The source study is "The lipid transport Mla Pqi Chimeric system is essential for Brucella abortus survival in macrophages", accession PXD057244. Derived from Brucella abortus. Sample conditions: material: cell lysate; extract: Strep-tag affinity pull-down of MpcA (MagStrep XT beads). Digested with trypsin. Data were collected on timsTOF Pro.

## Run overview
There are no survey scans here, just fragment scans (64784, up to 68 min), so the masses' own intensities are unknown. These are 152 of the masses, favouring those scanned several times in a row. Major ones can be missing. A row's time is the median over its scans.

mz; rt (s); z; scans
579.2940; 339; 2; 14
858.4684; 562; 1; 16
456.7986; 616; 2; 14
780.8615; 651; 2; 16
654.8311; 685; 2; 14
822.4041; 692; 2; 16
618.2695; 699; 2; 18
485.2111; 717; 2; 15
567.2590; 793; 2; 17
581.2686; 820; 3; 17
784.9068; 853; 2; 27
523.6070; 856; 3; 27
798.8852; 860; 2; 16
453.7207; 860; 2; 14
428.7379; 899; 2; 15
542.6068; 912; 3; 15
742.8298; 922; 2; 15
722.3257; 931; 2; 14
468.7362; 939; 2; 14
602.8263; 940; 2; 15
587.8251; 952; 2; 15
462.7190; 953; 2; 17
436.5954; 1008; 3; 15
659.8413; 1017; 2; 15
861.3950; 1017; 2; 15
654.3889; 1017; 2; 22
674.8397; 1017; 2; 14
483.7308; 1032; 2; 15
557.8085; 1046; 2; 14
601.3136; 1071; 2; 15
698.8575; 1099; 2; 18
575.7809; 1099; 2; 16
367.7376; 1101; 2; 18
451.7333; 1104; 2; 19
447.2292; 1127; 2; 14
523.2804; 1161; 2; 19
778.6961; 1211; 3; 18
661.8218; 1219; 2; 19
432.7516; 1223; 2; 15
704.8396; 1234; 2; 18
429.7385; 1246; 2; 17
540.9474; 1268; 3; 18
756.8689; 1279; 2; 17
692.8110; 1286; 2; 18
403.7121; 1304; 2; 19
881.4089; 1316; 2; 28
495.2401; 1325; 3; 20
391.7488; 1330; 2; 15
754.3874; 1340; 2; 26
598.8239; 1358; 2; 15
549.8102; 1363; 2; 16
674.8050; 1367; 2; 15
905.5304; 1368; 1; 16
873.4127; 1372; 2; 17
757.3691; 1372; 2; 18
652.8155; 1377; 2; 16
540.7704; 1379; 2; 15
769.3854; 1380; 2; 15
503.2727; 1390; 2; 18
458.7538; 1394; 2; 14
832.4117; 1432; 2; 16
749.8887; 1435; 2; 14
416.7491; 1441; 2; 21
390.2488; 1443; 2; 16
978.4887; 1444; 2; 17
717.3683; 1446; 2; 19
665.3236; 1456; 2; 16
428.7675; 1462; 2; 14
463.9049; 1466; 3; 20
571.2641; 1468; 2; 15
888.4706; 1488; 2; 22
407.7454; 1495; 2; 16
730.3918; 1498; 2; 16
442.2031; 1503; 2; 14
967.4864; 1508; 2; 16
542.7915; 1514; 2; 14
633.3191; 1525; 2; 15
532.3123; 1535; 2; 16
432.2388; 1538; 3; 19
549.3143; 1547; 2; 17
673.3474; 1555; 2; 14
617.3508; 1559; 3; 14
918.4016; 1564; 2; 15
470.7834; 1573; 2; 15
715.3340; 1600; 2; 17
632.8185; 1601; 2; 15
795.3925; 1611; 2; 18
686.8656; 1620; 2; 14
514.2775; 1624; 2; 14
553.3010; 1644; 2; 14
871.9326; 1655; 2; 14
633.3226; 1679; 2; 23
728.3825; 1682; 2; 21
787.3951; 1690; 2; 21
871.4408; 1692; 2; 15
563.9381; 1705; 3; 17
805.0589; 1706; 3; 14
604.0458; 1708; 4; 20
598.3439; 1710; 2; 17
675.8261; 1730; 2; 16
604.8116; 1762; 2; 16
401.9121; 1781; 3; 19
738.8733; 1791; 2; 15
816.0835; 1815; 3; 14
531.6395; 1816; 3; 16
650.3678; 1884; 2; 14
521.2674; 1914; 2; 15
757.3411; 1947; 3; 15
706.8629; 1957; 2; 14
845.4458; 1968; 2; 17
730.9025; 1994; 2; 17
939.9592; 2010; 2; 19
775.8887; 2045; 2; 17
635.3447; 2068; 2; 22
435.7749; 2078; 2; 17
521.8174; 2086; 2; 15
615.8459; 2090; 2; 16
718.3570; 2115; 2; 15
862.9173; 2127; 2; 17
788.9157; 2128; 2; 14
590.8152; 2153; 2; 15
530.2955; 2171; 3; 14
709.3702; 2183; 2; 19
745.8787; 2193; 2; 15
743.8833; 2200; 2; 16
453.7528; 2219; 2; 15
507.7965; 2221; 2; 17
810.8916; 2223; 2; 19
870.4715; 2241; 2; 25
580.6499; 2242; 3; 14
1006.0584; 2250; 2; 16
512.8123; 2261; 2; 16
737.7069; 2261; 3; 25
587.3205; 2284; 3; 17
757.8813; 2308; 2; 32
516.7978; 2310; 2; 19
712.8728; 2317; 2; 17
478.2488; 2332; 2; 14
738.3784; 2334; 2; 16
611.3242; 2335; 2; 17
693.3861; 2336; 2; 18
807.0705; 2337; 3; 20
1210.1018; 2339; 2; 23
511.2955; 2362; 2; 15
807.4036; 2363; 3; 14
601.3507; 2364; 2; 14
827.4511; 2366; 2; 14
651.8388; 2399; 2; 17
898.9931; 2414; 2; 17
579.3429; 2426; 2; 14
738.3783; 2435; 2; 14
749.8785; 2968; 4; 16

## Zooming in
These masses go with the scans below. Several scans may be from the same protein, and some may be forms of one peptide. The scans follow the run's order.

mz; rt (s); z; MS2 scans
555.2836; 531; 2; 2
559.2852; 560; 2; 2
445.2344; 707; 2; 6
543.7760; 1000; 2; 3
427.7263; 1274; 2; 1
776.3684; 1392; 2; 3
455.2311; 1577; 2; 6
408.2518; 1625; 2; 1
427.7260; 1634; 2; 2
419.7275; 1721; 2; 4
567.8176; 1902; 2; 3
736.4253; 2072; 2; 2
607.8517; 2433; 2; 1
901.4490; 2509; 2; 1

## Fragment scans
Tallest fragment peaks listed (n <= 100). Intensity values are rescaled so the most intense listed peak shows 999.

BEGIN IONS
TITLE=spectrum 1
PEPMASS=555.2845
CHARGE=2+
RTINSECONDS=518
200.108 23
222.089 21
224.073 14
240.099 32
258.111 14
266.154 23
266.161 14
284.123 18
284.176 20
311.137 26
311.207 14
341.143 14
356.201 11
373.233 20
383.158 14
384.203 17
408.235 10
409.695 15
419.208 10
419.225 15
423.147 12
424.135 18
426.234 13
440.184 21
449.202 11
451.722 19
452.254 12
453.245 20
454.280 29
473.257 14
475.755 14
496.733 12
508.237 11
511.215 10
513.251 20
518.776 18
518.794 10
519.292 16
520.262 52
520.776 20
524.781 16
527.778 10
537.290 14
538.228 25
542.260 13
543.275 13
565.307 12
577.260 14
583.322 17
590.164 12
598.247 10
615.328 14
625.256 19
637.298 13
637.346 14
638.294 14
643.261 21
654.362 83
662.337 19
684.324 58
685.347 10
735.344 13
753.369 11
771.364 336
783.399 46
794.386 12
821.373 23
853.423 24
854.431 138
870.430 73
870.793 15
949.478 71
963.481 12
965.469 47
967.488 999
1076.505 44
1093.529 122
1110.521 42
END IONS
Peak identities: 266.161 y2-H2O, 284.176 y2, 408.235 y4-H2O, 426.234 b5, 684.324 b7, 771.364 y7, 870.430 y8, 949.478 y9-H2O, 967.488 y9
Match: AAPVSEEAAHK (99%)
Source protein: Pole-organizing protein PopZ (BruAb1_0955, Q57DG7)
Probable co-eluting peptide: EQAEAEGLHK (2+), giving 258.111 b2, 454.280 y4, 583.322 y5, 654.362 y6, 783.399 y7

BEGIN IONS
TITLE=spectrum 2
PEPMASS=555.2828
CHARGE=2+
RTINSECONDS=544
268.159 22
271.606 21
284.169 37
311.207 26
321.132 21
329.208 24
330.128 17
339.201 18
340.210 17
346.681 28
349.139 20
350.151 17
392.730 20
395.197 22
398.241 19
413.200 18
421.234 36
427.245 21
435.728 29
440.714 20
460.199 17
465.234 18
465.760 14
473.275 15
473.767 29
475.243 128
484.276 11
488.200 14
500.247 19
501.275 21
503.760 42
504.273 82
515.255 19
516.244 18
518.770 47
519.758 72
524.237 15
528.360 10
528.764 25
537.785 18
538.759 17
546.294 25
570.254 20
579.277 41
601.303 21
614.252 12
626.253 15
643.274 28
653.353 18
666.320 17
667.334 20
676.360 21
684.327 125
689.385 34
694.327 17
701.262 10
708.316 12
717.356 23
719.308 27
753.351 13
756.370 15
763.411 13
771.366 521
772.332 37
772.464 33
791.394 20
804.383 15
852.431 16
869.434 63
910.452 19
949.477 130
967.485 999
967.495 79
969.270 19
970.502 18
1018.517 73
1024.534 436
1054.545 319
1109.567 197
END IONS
The same precursor as scan 1 and at about the same time. Shared peaks include scan 1's b7, y2, y7 and y9.
Peak identities: 284.169 y2, 311.207 a4, 330.128 internal EEA, 339.201 b4, 413.200 internal PVSE, 475.243 y9-H2O^2, 519.758 y10^2, 666.320 b7-H2O, 684.327 b7, 753.351 y7-H2O, 771.366 y7, 852.431 y8-H2O, 949.477 y9-H2O, 967.485 y9
Match: AAPVSEEAAHK (99%)
Source protein: Pole-organizing protein PopZ (BruAb1_0955, Q57DG7)

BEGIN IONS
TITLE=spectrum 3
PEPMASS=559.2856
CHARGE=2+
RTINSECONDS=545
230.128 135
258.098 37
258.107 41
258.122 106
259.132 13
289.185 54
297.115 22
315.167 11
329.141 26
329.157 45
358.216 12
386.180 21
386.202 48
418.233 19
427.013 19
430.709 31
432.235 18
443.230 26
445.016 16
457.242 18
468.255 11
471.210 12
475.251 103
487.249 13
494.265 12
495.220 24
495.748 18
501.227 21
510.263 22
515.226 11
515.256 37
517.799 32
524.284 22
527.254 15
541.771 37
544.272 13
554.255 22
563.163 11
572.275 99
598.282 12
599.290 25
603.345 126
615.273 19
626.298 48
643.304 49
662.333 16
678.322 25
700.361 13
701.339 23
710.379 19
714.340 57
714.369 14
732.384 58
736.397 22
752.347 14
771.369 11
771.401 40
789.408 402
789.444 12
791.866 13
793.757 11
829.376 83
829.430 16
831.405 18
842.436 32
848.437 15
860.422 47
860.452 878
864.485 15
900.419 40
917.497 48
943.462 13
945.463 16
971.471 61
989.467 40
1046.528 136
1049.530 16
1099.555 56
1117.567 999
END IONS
Peak identities: 230.128 a2, 258.107 internal AGE, 258.122 b2, 289.185 y3, 315.167 internal GEK, 329.157 b3, 386.180 b4, 386.202 y8-H2O^2, 418.233 y4, 457.242 y5-H2O, 475.251 y5, 515.226 b5, 515.256 y10-NH3^2, 603.345 y6, 626.298 b6-NH3, 714.369 y7-H2O, 732.384 y7, 771.401 y8-H2O, 789.408 y8, 829.376 b8, 842.436 y9-H2O, 860.452 y9, 900.419 b9, 943.462 a10, 971.471 b10, 1046.528 y10, 1117.567 prec
Match: AWAGEKGEAAK (99%)
Source protein: Oxidoreductase, short-chain dehydrogenase/reductase (BruAb1_1617, Q57BP7)

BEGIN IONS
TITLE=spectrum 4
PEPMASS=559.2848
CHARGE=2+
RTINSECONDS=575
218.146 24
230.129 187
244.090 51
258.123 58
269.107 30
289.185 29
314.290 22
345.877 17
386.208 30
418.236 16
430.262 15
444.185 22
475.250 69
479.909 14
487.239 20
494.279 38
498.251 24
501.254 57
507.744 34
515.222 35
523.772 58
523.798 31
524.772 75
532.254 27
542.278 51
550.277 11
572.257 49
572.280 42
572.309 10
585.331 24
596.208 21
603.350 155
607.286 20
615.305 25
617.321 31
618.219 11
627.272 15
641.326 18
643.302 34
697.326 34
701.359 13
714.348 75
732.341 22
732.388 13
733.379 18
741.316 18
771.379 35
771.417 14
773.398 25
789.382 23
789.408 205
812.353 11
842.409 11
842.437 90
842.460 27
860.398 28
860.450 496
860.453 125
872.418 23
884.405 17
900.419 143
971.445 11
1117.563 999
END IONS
Same precursor as scan 3. Shared peaks include scan 3's b9, y3, y4, y5, y6, y7, y8 and y9.
Peak identities: 218.146 y2, 230.129 a2, 258.123 b2, 289.185 y3, 386.208 y8-H2O^2, 418.236 y4, 444.185 internal WAGE, 475.250 y5, 515.222 b5, 523.772 y10^2, 550.277 prec-H2O^2, 585.331 y6-H2O, 603.350 y6, 732.388 y7, 789.408 y8, 812.353 b8-NH3, 842.437 y9-H2O, 860.450 y9, 872.418 a9, 900.419 b9, 971.445 b10, 1117.563 prec
Match: AWAGEKGEAAK (99%)
Source protein: Oxidoreductase, short-chain dehydrogenase/reductase (BruAb1_1617, Q57BP7)

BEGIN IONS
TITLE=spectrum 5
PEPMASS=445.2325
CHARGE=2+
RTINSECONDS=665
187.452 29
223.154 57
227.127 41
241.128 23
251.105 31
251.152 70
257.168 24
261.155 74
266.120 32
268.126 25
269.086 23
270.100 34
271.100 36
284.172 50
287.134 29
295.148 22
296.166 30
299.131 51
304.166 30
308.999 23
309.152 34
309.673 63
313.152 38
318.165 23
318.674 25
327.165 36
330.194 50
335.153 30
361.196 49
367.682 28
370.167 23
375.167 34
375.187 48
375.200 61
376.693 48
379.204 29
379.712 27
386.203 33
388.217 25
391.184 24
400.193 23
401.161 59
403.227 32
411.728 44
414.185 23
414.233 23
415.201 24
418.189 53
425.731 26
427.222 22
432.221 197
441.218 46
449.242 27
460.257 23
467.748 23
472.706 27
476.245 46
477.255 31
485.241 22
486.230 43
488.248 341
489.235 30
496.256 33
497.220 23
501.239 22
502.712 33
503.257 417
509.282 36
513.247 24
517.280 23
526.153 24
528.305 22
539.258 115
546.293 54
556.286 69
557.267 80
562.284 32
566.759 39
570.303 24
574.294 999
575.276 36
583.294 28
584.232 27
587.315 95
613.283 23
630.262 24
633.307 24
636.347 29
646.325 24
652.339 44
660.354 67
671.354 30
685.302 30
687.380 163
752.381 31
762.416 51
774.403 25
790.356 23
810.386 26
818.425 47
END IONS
Peak identities: 261.155 y3, 375.200 y4, 432.221 y5, 486.230 y6-NH3, 503.257 y6, 557.267 y7-NH3, 574.294 y7, 687.380 y8, 818.425 y9
Match: AMIAAGNGGK (99%)
Source protein: Oxidoreductase, short-chain dehydrogenase/reductase (BruAb1_1617, Q57BP7)

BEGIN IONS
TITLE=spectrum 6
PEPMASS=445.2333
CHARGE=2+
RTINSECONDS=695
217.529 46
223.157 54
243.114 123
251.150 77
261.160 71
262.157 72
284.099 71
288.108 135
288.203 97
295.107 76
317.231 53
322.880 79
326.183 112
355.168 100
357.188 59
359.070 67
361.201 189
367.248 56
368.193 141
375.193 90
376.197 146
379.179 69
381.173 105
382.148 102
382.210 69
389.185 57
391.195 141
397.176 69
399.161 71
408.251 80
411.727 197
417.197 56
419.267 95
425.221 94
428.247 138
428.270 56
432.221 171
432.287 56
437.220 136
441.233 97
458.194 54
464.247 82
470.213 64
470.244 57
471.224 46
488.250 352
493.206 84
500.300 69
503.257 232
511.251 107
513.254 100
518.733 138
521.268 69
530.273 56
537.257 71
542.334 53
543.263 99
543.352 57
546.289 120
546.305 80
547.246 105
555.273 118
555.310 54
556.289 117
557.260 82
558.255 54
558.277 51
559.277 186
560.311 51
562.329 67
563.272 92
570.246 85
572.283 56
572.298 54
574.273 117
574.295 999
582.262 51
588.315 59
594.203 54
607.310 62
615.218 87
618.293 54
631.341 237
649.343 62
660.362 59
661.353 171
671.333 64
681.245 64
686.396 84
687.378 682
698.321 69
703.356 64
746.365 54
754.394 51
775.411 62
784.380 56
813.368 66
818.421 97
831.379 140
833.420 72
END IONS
Same precursor as scan 5. Shared peaks include that scan's y5, y6, y7, y8 and y9.
Peak identities: 357.188 y4-H2O, 432.221 y5, 503.257 y6, 574.295 y7, 687.378 y8, 818.421 y9
Match: AMIAAGNGGK (99%)
Source protein: Oxidoreductase, short-chain dehydrogenase/reductase (BruAb1_1617, Q57BP7)

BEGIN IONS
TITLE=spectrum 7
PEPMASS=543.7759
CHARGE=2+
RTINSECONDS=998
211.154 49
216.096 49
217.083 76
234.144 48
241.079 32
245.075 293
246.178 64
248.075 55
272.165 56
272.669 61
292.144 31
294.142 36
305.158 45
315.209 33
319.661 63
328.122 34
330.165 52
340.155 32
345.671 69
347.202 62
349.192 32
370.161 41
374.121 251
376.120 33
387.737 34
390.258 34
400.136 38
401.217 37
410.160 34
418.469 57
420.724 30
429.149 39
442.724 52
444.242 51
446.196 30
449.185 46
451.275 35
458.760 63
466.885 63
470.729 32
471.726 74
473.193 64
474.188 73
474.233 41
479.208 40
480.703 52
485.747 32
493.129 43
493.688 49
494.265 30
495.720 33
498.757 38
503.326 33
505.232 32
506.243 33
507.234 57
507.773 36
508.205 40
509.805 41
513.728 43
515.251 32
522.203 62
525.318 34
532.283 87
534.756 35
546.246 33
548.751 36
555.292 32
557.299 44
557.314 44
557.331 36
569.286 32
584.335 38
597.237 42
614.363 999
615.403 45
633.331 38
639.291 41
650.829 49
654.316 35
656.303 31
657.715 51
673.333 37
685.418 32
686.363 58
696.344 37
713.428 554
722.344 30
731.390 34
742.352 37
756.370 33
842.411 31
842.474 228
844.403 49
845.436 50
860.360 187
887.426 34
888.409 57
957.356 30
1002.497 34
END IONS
Peak identities: 217.083 a2, 245.075 b2, 272.165 y5^2, 347.202 y3, 374.121 b3, 473.193 b4, 525.318 y5-H2O, 614.363 y6, 713.428 y7, 722.344 b7-H2O, 842.474 y8
Match: DEEVAPVATR (99%)
Source protein: Pole-organizing protein PopZ (BruAb1_0955, Q57DG7)

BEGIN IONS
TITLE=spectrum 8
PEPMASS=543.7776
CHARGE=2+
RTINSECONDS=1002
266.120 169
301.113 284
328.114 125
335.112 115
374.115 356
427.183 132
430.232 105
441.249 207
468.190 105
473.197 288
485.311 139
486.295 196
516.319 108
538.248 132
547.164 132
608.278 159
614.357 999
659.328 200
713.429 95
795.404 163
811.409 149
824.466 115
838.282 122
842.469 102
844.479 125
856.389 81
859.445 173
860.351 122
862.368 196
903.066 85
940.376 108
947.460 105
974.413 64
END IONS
Same precursor as scan 7 and at about the same time. Recurring here: that scan's b3, b4, y6, y7 and y8.
Peak identities: 374.115 b3, 473.197 b4, 614.357 y6, 713.429 y7, 824.466 y8-H2O, 842.469 y8
Match: DEEVAPVATR (90%)
Source protein: Pole-organizing protein PopZ (BruAb1_0955, Q57DG7)

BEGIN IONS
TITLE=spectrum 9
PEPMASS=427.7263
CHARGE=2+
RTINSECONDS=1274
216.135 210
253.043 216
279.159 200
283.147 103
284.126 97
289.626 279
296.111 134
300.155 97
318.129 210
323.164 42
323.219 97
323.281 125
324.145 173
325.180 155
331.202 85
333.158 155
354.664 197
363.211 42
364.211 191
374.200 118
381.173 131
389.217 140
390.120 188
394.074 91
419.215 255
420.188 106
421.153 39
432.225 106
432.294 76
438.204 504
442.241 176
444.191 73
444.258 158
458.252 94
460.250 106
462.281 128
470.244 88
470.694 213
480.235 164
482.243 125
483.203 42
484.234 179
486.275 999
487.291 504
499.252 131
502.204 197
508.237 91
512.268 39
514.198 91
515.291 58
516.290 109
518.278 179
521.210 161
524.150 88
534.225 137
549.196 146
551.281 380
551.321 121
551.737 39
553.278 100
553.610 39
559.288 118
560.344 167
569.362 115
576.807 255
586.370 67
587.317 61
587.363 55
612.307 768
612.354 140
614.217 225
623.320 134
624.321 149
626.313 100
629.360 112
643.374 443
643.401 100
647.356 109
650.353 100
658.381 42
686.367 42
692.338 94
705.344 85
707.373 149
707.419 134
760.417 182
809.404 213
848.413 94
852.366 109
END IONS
Peak identities: 216.135 y2-H2O, 374.200 y4-CH4SO, 381.173 y3, 419.215 prec-NH3^2, 420.188 y4-H2O, 438.204 y4, 551.281 y5, 643.374 y7-CH4SO, 650.353 y6, 707.373 y7
Match: FGVIGM(+15.99)SK (90%)
Source protein: Oxidoreductase, short-chain dehydrogenase/reductase (BruAb1_1617, Q57BP7)

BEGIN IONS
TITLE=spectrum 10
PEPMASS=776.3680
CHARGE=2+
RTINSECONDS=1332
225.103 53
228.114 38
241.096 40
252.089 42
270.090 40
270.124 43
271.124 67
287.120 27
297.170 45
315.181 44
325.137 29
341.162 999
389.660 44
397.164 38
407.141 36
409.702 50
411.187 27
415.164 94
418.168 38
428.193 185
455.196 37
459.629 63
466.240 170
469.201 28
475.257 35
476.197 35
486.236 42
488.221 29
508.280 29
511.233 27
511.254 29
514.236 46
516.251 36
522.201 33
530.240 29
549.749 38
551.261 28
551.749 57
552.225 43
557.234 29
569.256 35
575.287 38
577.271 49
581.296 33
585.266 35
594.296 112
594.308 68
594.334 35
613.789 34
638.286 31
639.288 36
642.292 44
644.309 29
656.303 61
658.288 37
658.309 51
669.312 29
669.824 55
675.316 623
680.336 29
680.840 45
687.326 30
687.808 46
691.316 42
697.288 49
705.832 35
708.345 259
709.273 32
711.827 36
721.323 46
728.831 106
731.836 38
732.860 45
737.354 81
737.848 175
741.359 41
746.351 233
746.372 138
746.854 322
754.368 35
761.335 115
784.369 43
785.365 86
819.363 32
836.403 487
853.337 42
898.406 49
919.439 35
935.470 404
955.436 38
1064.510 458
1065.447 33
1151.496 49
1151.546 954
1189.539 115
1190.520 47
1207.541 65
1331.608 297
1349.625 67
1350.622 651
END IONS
Peak identities: nothing assigned
Match: unassigned

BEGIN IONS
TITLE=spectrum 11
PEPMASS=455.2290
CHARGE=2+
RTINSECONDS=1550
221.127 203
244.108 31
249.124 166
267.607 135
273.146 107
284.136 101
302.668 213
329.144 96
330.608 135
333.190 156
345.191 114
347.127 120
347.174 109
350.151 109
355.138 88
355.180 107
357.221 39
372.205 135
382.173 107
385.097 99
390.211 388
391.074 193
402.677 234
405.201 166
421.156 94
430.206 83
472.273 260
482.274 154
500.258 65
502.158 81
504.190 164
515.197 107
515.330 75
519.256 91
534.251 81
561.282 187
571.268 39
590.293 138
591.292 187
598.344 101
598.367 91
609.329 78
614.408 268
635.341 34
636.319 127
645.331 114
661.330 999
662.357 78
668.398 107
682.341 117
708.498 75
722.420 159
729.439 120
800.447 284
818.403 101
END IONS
Peak identities: 221.127 a2, 249.124 b2, 372.205 y3-H2O, 390.211 y3, 519.256 y4, 590.293 y5, 661.330 y6
Match: TFAAEWGK (99%)
Source protein: Oxidoreductase, short-chain dehydrogenase/reductase (BruAb1_1617, Q57BP7)

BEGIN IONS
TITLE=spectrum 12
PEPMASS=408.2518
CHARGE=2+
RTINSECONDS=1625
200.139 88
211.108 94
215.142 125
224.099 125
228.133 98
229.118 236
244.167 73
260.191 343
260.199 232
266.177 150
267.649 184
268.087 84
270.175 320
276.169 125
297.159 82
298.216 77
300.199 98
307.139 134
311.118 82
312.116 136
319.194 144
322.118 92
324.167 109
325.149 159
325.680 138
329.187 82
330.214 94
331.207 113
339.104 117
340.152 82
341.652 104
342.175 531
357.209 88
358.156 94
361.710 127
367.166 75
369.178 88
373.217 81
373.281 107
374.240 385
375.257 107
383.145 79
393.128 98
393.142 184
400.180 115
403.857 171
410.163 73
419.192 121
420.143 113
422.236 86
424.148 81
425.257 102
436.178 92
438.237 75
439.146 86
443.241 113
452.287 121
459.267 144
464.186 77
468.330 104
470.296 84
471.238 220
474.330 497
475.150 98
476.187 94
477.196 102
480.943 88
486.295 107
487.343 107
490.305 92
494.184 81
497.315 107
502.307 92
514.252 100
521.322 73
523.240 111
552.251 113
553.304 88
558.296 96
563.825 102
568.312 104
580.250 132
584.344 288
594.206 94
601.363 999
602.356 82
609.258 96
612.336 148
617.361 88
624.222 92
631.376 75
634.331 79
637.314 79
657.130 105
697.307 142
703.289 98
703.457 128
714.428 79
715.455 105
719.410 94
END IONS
Peak identities: 215.142 b2, 244.167 y4^2, 260.199 y2, 329.187 b3, 357.209 y3-NH3, 374.240 y3, 470.296 y4-NH3, 584.344 y5-NH3, 601.363 y5
Match: TININLK (35%)
Source protein: Oxidoreductase, short-chain dehydrogenase/reductase (BruAb1_1617, Q57BP7), if the peptide is right

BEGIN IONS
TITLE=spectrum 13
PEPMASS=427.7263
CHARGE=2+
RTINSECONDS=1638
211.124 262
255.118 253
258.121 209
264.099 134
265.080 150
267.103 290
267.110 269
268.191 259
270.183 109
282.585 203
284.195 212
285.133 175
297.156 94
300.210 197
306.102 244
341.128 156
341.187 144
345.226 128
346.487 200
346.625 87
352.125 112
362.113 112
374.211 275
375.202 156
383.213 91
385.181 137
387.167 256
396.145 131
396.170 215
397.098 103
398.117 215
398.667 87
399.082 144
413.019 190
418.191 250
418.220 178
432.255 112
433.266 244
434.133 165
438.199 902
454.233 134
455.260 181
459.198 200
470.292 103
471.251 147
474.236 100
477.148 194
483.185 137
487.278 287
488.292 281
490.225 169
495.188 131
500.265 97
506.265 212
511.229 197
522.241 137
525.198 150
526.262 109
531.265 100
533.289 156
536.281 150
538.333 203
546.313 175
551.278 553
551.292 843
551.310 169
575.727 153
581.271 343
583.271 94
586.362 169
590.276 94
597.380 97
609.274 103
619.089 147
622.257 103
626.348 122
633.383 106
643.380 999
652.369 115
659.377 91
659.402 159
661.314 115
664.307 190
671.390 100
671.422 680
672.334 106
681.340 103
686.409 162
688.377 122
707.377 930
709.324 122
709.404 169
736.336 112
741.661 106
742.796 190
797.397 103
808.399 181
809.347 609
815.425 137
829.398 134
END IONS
The same precursor as scan 9, but 6 min later. Recurring here: scan 9's y4, y5 and y7.
Peak identities: 438.199 y4, 551.292 y5, 643.380 y7-CH4SO, 707.377 y7
Match: FGVIGM(+15.99)SK (90%)
Source protein: Oxidoreductase, short-chain dehydrogenase/reductase (BruAb1_1617, Q57BP7)

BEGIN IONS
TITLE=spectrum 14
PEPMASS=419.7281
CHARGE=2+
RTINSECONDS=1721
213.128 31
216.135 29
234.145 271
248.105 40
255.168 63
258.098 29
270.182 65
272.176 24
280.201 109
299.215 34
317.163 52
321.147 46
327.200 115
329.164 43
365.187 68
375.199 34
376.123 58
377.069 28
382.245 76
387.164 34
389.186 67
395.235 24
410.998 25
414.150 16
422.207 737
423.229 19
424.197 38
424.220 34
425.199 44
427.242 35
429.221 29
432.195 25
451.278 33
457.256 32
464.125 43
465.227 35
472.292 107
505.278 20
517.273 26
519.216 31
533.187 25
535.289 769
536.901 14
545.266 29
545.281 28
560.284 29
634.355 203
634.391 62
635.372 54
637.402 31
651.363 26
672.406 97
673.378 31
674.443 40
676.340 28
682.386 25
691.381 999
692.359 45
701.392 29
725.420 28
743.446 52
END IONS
Compared with scan 9, this peptide measures about 16.00 Da lighter. Moved by the same mass: scan 9's y3 to 365.187, y4 to 422.207, y5 to 535.289, y6 to 634.355, y7 to 691.381.
Peak identities: 216.135 y2-H2O, 234.145 y2, 270.182 internal GVI, 365.187 y3, 389.186 internal IGMS, 422.207 y4, 517.273 y5-H2O, 535.289 y5, 634.355 y6, 673.378 y7-H2O, 691.381 y7
Match: FGVIGMSK (99%)
Source protein: Oxidoreductase, short-chain dehydrogenase/reductase (BruAb1_1617, Q57BP7)

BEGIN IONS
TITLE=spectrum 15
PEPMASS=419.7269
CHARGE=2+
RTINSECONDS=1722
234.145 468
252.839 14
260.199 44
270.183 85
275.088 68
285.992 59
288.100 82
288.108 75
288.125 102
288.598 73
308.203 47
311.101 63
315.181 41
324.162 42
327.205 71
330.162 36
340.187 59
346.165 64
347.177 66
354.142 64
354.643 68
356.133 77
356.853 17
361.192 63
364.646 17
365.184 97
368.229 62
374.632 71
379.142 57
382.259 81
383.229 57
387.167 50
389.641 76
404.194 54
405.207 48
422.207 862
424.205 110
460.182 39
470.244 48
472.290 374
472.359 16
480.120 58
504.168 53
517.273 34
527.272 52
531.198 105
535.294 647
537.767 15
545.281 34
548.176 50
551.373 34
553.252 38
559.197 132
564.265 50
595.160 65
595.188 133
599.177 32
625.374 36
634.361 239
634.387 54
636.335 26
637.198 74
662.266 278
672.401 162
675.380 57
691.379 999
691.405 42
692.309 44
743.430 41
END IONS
The same precursor as scan 14 and at about the same time. The peaks in common include that scan's y2, y3, y4, y5, y6 and y7.
Peak identities: 234.145 y2, 270.183 internal GVI, 327.205 internal GVIG, 347.177 y3-H2O, 365.184 y3, 404.194 y4-H2O, 422.207 y4, 517.273 y5-H2O, 535.294 y5, 634.361 y6, 691.379 y7
Match: FGVIGMSK (99%)
Source protein: Oxidoreductase, short-chain dehydrogenase/reductase (BruAb1_1617, Q57BP7)

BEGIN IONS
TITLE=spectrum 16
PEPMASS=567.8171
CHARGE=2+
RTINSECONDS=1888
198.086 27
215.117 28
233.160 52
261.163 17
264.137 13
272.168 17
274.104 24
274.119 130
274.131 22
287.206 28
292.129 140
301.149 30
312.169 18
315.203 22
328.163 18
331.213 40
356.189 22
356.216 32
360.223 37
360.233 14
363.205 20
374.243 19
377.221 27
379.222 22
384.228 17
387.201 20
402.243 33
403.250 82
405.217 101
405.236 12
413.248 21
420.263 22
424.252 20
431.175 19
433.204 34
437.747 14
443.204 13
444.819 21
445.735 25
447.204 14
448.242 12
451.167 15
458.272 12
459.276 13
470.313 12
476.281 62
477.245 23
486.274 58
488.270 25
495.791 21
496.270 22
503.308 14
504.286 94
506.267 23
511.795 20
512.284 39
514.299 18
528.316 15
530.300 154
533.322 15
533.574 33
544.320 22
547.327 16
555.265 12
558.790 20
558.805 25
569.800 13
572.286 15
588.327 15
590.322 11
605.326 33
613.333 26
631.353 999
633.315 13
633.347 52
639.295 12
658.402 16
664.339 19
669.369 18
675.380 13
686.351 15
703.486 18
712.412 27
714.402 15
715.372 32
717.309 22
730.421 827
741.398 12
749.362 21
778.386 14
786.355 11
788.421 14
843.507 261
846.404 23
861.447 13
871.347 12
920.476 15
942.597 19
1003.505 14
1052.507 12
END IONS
Peak identities: 215.117 y2-NH3, 264.137 a3, 274.119 b3-H2O, 292.129 b3, 301.149 internal TQA, 331.213 y3, 377.221 a4, 387.201 b4-H2O, 402.243 y4, 405.217 b4, 413.248 y8-H2O^2, 486.274 b5-H2O, 495.791 y9^2, 504.286 b5, 530.300 y5, 558.805 prec-H2O^2, 605.326 b6, 613.333 y6-H2O, 631.353 y6, 712.412 y7-H2O, 715.372 b7-H2O, 730.421 y7, 843.507 y8
Match: GSFLVTQAVGR (99%)
Source protein: Oxidoreductase, short-chain dehydrogenase/reductase (BruAb1_1617, Q57BP7)

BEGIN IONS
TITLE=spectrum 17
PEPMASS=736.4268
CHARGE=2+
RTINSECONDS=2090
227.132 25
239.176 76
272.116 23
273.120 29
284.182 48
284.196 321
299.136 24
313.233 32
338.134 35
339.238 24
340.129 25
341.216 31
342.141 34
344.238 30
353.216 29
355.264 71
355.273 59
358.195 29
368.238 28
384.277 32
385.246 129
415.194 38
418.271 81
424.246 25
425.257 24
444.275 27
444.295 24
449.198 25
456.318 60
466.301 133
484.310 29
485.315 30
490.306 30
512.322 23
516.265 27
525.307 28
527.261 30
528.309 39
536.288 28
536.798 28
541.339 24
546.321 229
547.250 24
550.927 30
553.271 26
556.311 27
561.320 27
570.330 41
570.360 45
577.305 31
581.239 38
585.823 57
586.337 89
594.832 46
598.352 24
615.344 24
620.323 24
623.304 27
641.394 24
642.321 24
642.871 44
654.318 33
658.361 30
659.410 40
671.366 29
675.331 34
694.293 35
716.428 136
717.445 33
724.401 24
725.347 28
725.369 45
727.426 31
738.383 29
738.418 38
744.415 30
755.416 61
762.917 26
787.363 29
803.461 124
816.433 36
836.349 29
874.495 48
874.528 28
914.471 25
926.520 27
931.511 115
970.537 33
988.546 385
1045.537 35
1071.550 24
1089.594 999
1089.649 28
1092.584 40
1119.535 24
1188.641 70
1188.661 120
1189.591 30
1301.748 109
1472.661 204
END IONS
Peak identities: 273.120 internal GGAS, 284.196 b3, 385.246 internal AIVT, 418.271 y4, 456.318 a5, 466.301 b5-H2O, 484.310 b5, 528.309 y6-H2O, 536.288 y13-H2O^2, 541.339 b6, 546.321 y6, 570.360 a7, 585.823 y14-H2O^2, 594.832 y14^2, 598.352 b7, 641.394 y7-H2O, 642.871 y15-NH3^2, 659.410 y7, 716.428 y8, 727.426 prec-H2O^2, 738.418 b9-H2O, 803.461 y9, 874.495 y10, 926.520 b11, 931.511 y11, 970.537 y12-H2O, 988.546 y12, 1089.594 y13, 1188.661 y14, 1301.748 y15
Match: VAIVTGGASGIGAAISK (99%)
Source protein: Oxidoreductase, short-chain dehydrogenase/reductase (BruAb1_1617, Q57BP7)

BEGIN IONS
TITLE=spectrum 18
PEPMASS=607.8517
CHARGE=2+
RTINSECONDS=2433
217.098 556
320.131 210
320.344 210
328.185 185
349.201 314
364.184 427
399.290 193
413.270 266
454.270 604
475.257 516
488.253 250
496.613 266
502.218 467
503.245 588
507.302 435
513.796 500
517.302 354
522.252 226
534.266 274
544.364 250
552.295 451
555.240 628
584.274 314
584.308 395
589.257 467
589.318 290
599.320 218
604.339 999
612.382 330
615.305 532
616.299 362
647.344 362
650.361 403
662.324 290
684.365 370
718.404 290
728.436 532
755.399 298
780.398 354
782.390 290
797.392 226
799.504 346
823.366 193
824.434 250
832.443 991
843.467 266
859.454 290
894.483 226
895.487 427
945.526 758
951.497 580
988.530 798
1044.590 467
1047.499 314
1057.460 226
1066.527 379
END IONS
Peak identities: 513.796 y10-H2O^2, 517.302 y5, 604.339 y6, 832.443 y8, 945.526 y9, 1044.590 y10
Match: VAVLDISADIAK (90%)
Source protein: Oxidoreductase, short-chain dehydrogenase/reductase (BruAb1_1617, Q57BP7)

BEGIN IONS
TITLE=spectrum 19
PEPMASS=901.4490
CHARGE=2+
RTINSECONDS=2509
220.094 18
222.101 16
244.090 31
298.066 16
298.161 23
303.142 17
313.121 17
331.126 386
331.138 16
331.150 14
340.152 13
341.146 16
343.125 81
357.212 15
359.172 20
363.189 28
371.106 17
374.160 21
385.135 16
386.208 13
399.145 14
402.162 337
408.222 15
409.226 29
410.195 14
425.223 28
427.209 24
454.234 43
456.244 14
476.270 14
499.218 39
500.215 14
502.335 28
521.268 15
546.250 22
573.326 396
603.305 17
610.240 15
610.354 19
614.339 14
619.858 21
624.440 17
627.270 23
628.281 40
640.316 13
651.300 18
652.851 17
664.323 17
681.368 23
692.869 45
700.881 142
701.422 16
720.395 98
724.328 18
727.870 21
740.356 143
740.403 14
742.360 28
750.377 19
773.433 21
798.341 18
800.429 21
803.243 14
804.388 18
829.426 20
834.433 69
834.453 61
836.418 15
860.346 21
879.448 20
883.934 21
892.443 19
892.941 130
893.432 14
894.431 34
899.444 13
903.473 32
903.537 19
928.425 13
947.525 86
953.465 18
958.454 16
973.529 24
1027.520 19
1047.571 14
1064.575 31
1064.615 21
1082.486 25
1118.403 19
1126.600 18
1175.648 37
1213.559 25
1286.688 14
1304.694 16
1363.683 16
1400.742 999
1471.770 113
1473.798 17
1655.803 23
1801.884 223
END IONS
Peak identities: 331.126 b3, 359.172 internal NFP, 363.189 y3, 385.135 b4-NH3, 402.162 b4, 454.234 internal PQID, 456.244 internal IDLN, 476.270 y4, 499.218 b5, 573.326 y5, 610.240 b6-NH3, 627.270 b6, 700.881 y12^2, 720.395 y6, 727.870 y13-NH3^2, 740.356 b7, 800.429 y14^2, 834.433 y7, 892.443 prec-H2O^2, 892.941 prec-NH3^2, 947.525 y8, 1175.648 y10, 1286.688 y11-NH3, 1400.742 y12, 1471.770 y13, 1655.803 b15
Match: SDQAPQIDLNFPLSEK (99%)
Source protein: Oxidoreductase, short-chain dehydrogenase/reductase (BruAb1_1617, Q57BP7)

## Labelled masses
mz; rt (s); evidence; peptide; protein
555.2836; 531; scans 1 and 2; AAPVSEEAAHK; Pole-organizing protein PopZ (Q57DG7)
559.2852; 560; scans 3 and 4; AWAGEKGEAAK; Oxidoreductase, short-chain dehydrogenase/reductase (Q57BP7)
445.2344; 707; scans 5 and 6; AMIAAGNGGK; Oxidoreductase, short-chain dehydrogenase/reductase (Q57BP7)
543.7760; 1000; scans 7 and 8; DEEVAPVATR; Pole-organizing protein PopZ (Q57DG7)
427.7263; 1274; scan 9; FGVIGM(+15.99)SK; Oxidoreductase, short-chain dehydrogenase/reductase (Q57BP7)
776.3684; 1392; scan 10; unknown; -
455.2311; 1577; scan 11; TFAAEWGK; Oxidoreductase, short-chain dehydrogenase/reductase (Q57BP7)
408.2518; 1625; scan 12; TININLK (only a guess); Oxidoreductase, short-chain dehydrogenase/reductase (Q57BP7), if the peptide is right
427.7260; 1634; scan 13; FGVIGM(+15.99)SK; Oxidoreductase, short-chain dehydrogenase/reductase (Q57BP7)
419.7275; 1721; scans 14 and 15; FGVIGMSK; Oxidoreductase, short-chain dehydrogenase/reductase (Q57BP7)
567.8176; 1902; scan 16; GSFLVTQAVGR; Oxidoreductase, short-chain dehydrogenase/reductase (Q57BP7)
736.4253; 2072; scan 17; VAIVTGGASGIGAAISK; Oxidoreductase, short-chain dehydrogenase/reductase (Q57BP7)
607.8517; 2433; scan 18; VAVLDISADIAK; Oxidoreductase, short-chain dehydrogenase/reductase (Q57BP7)
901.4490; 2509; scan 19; SDQAPQIDLNFPLSEK; Oxidoreductase, short-chain dehydrogenase/reductase (Q57BP7)

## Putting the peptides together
- Scans 1, 2, 7 and 8: 2 peptides of Pole-organizing protein PopZ (BruAb1_0955, Q57DG7). These scans cover residues 117-137 of its 243 residues.
- Scans 3, 4, 5, 6, 9, 11, 13, 14, 15, 16, 17, 18 and 19: 8 peptides of Oxidoreductase, short-chain dehydrogenase/reductase (BruAb1_1617, Q57BP7). These scans cover residues 2-34, 43-54, 124-144, 168-183 and 204-214 of its 257 residues. Scan 12 may belong here too.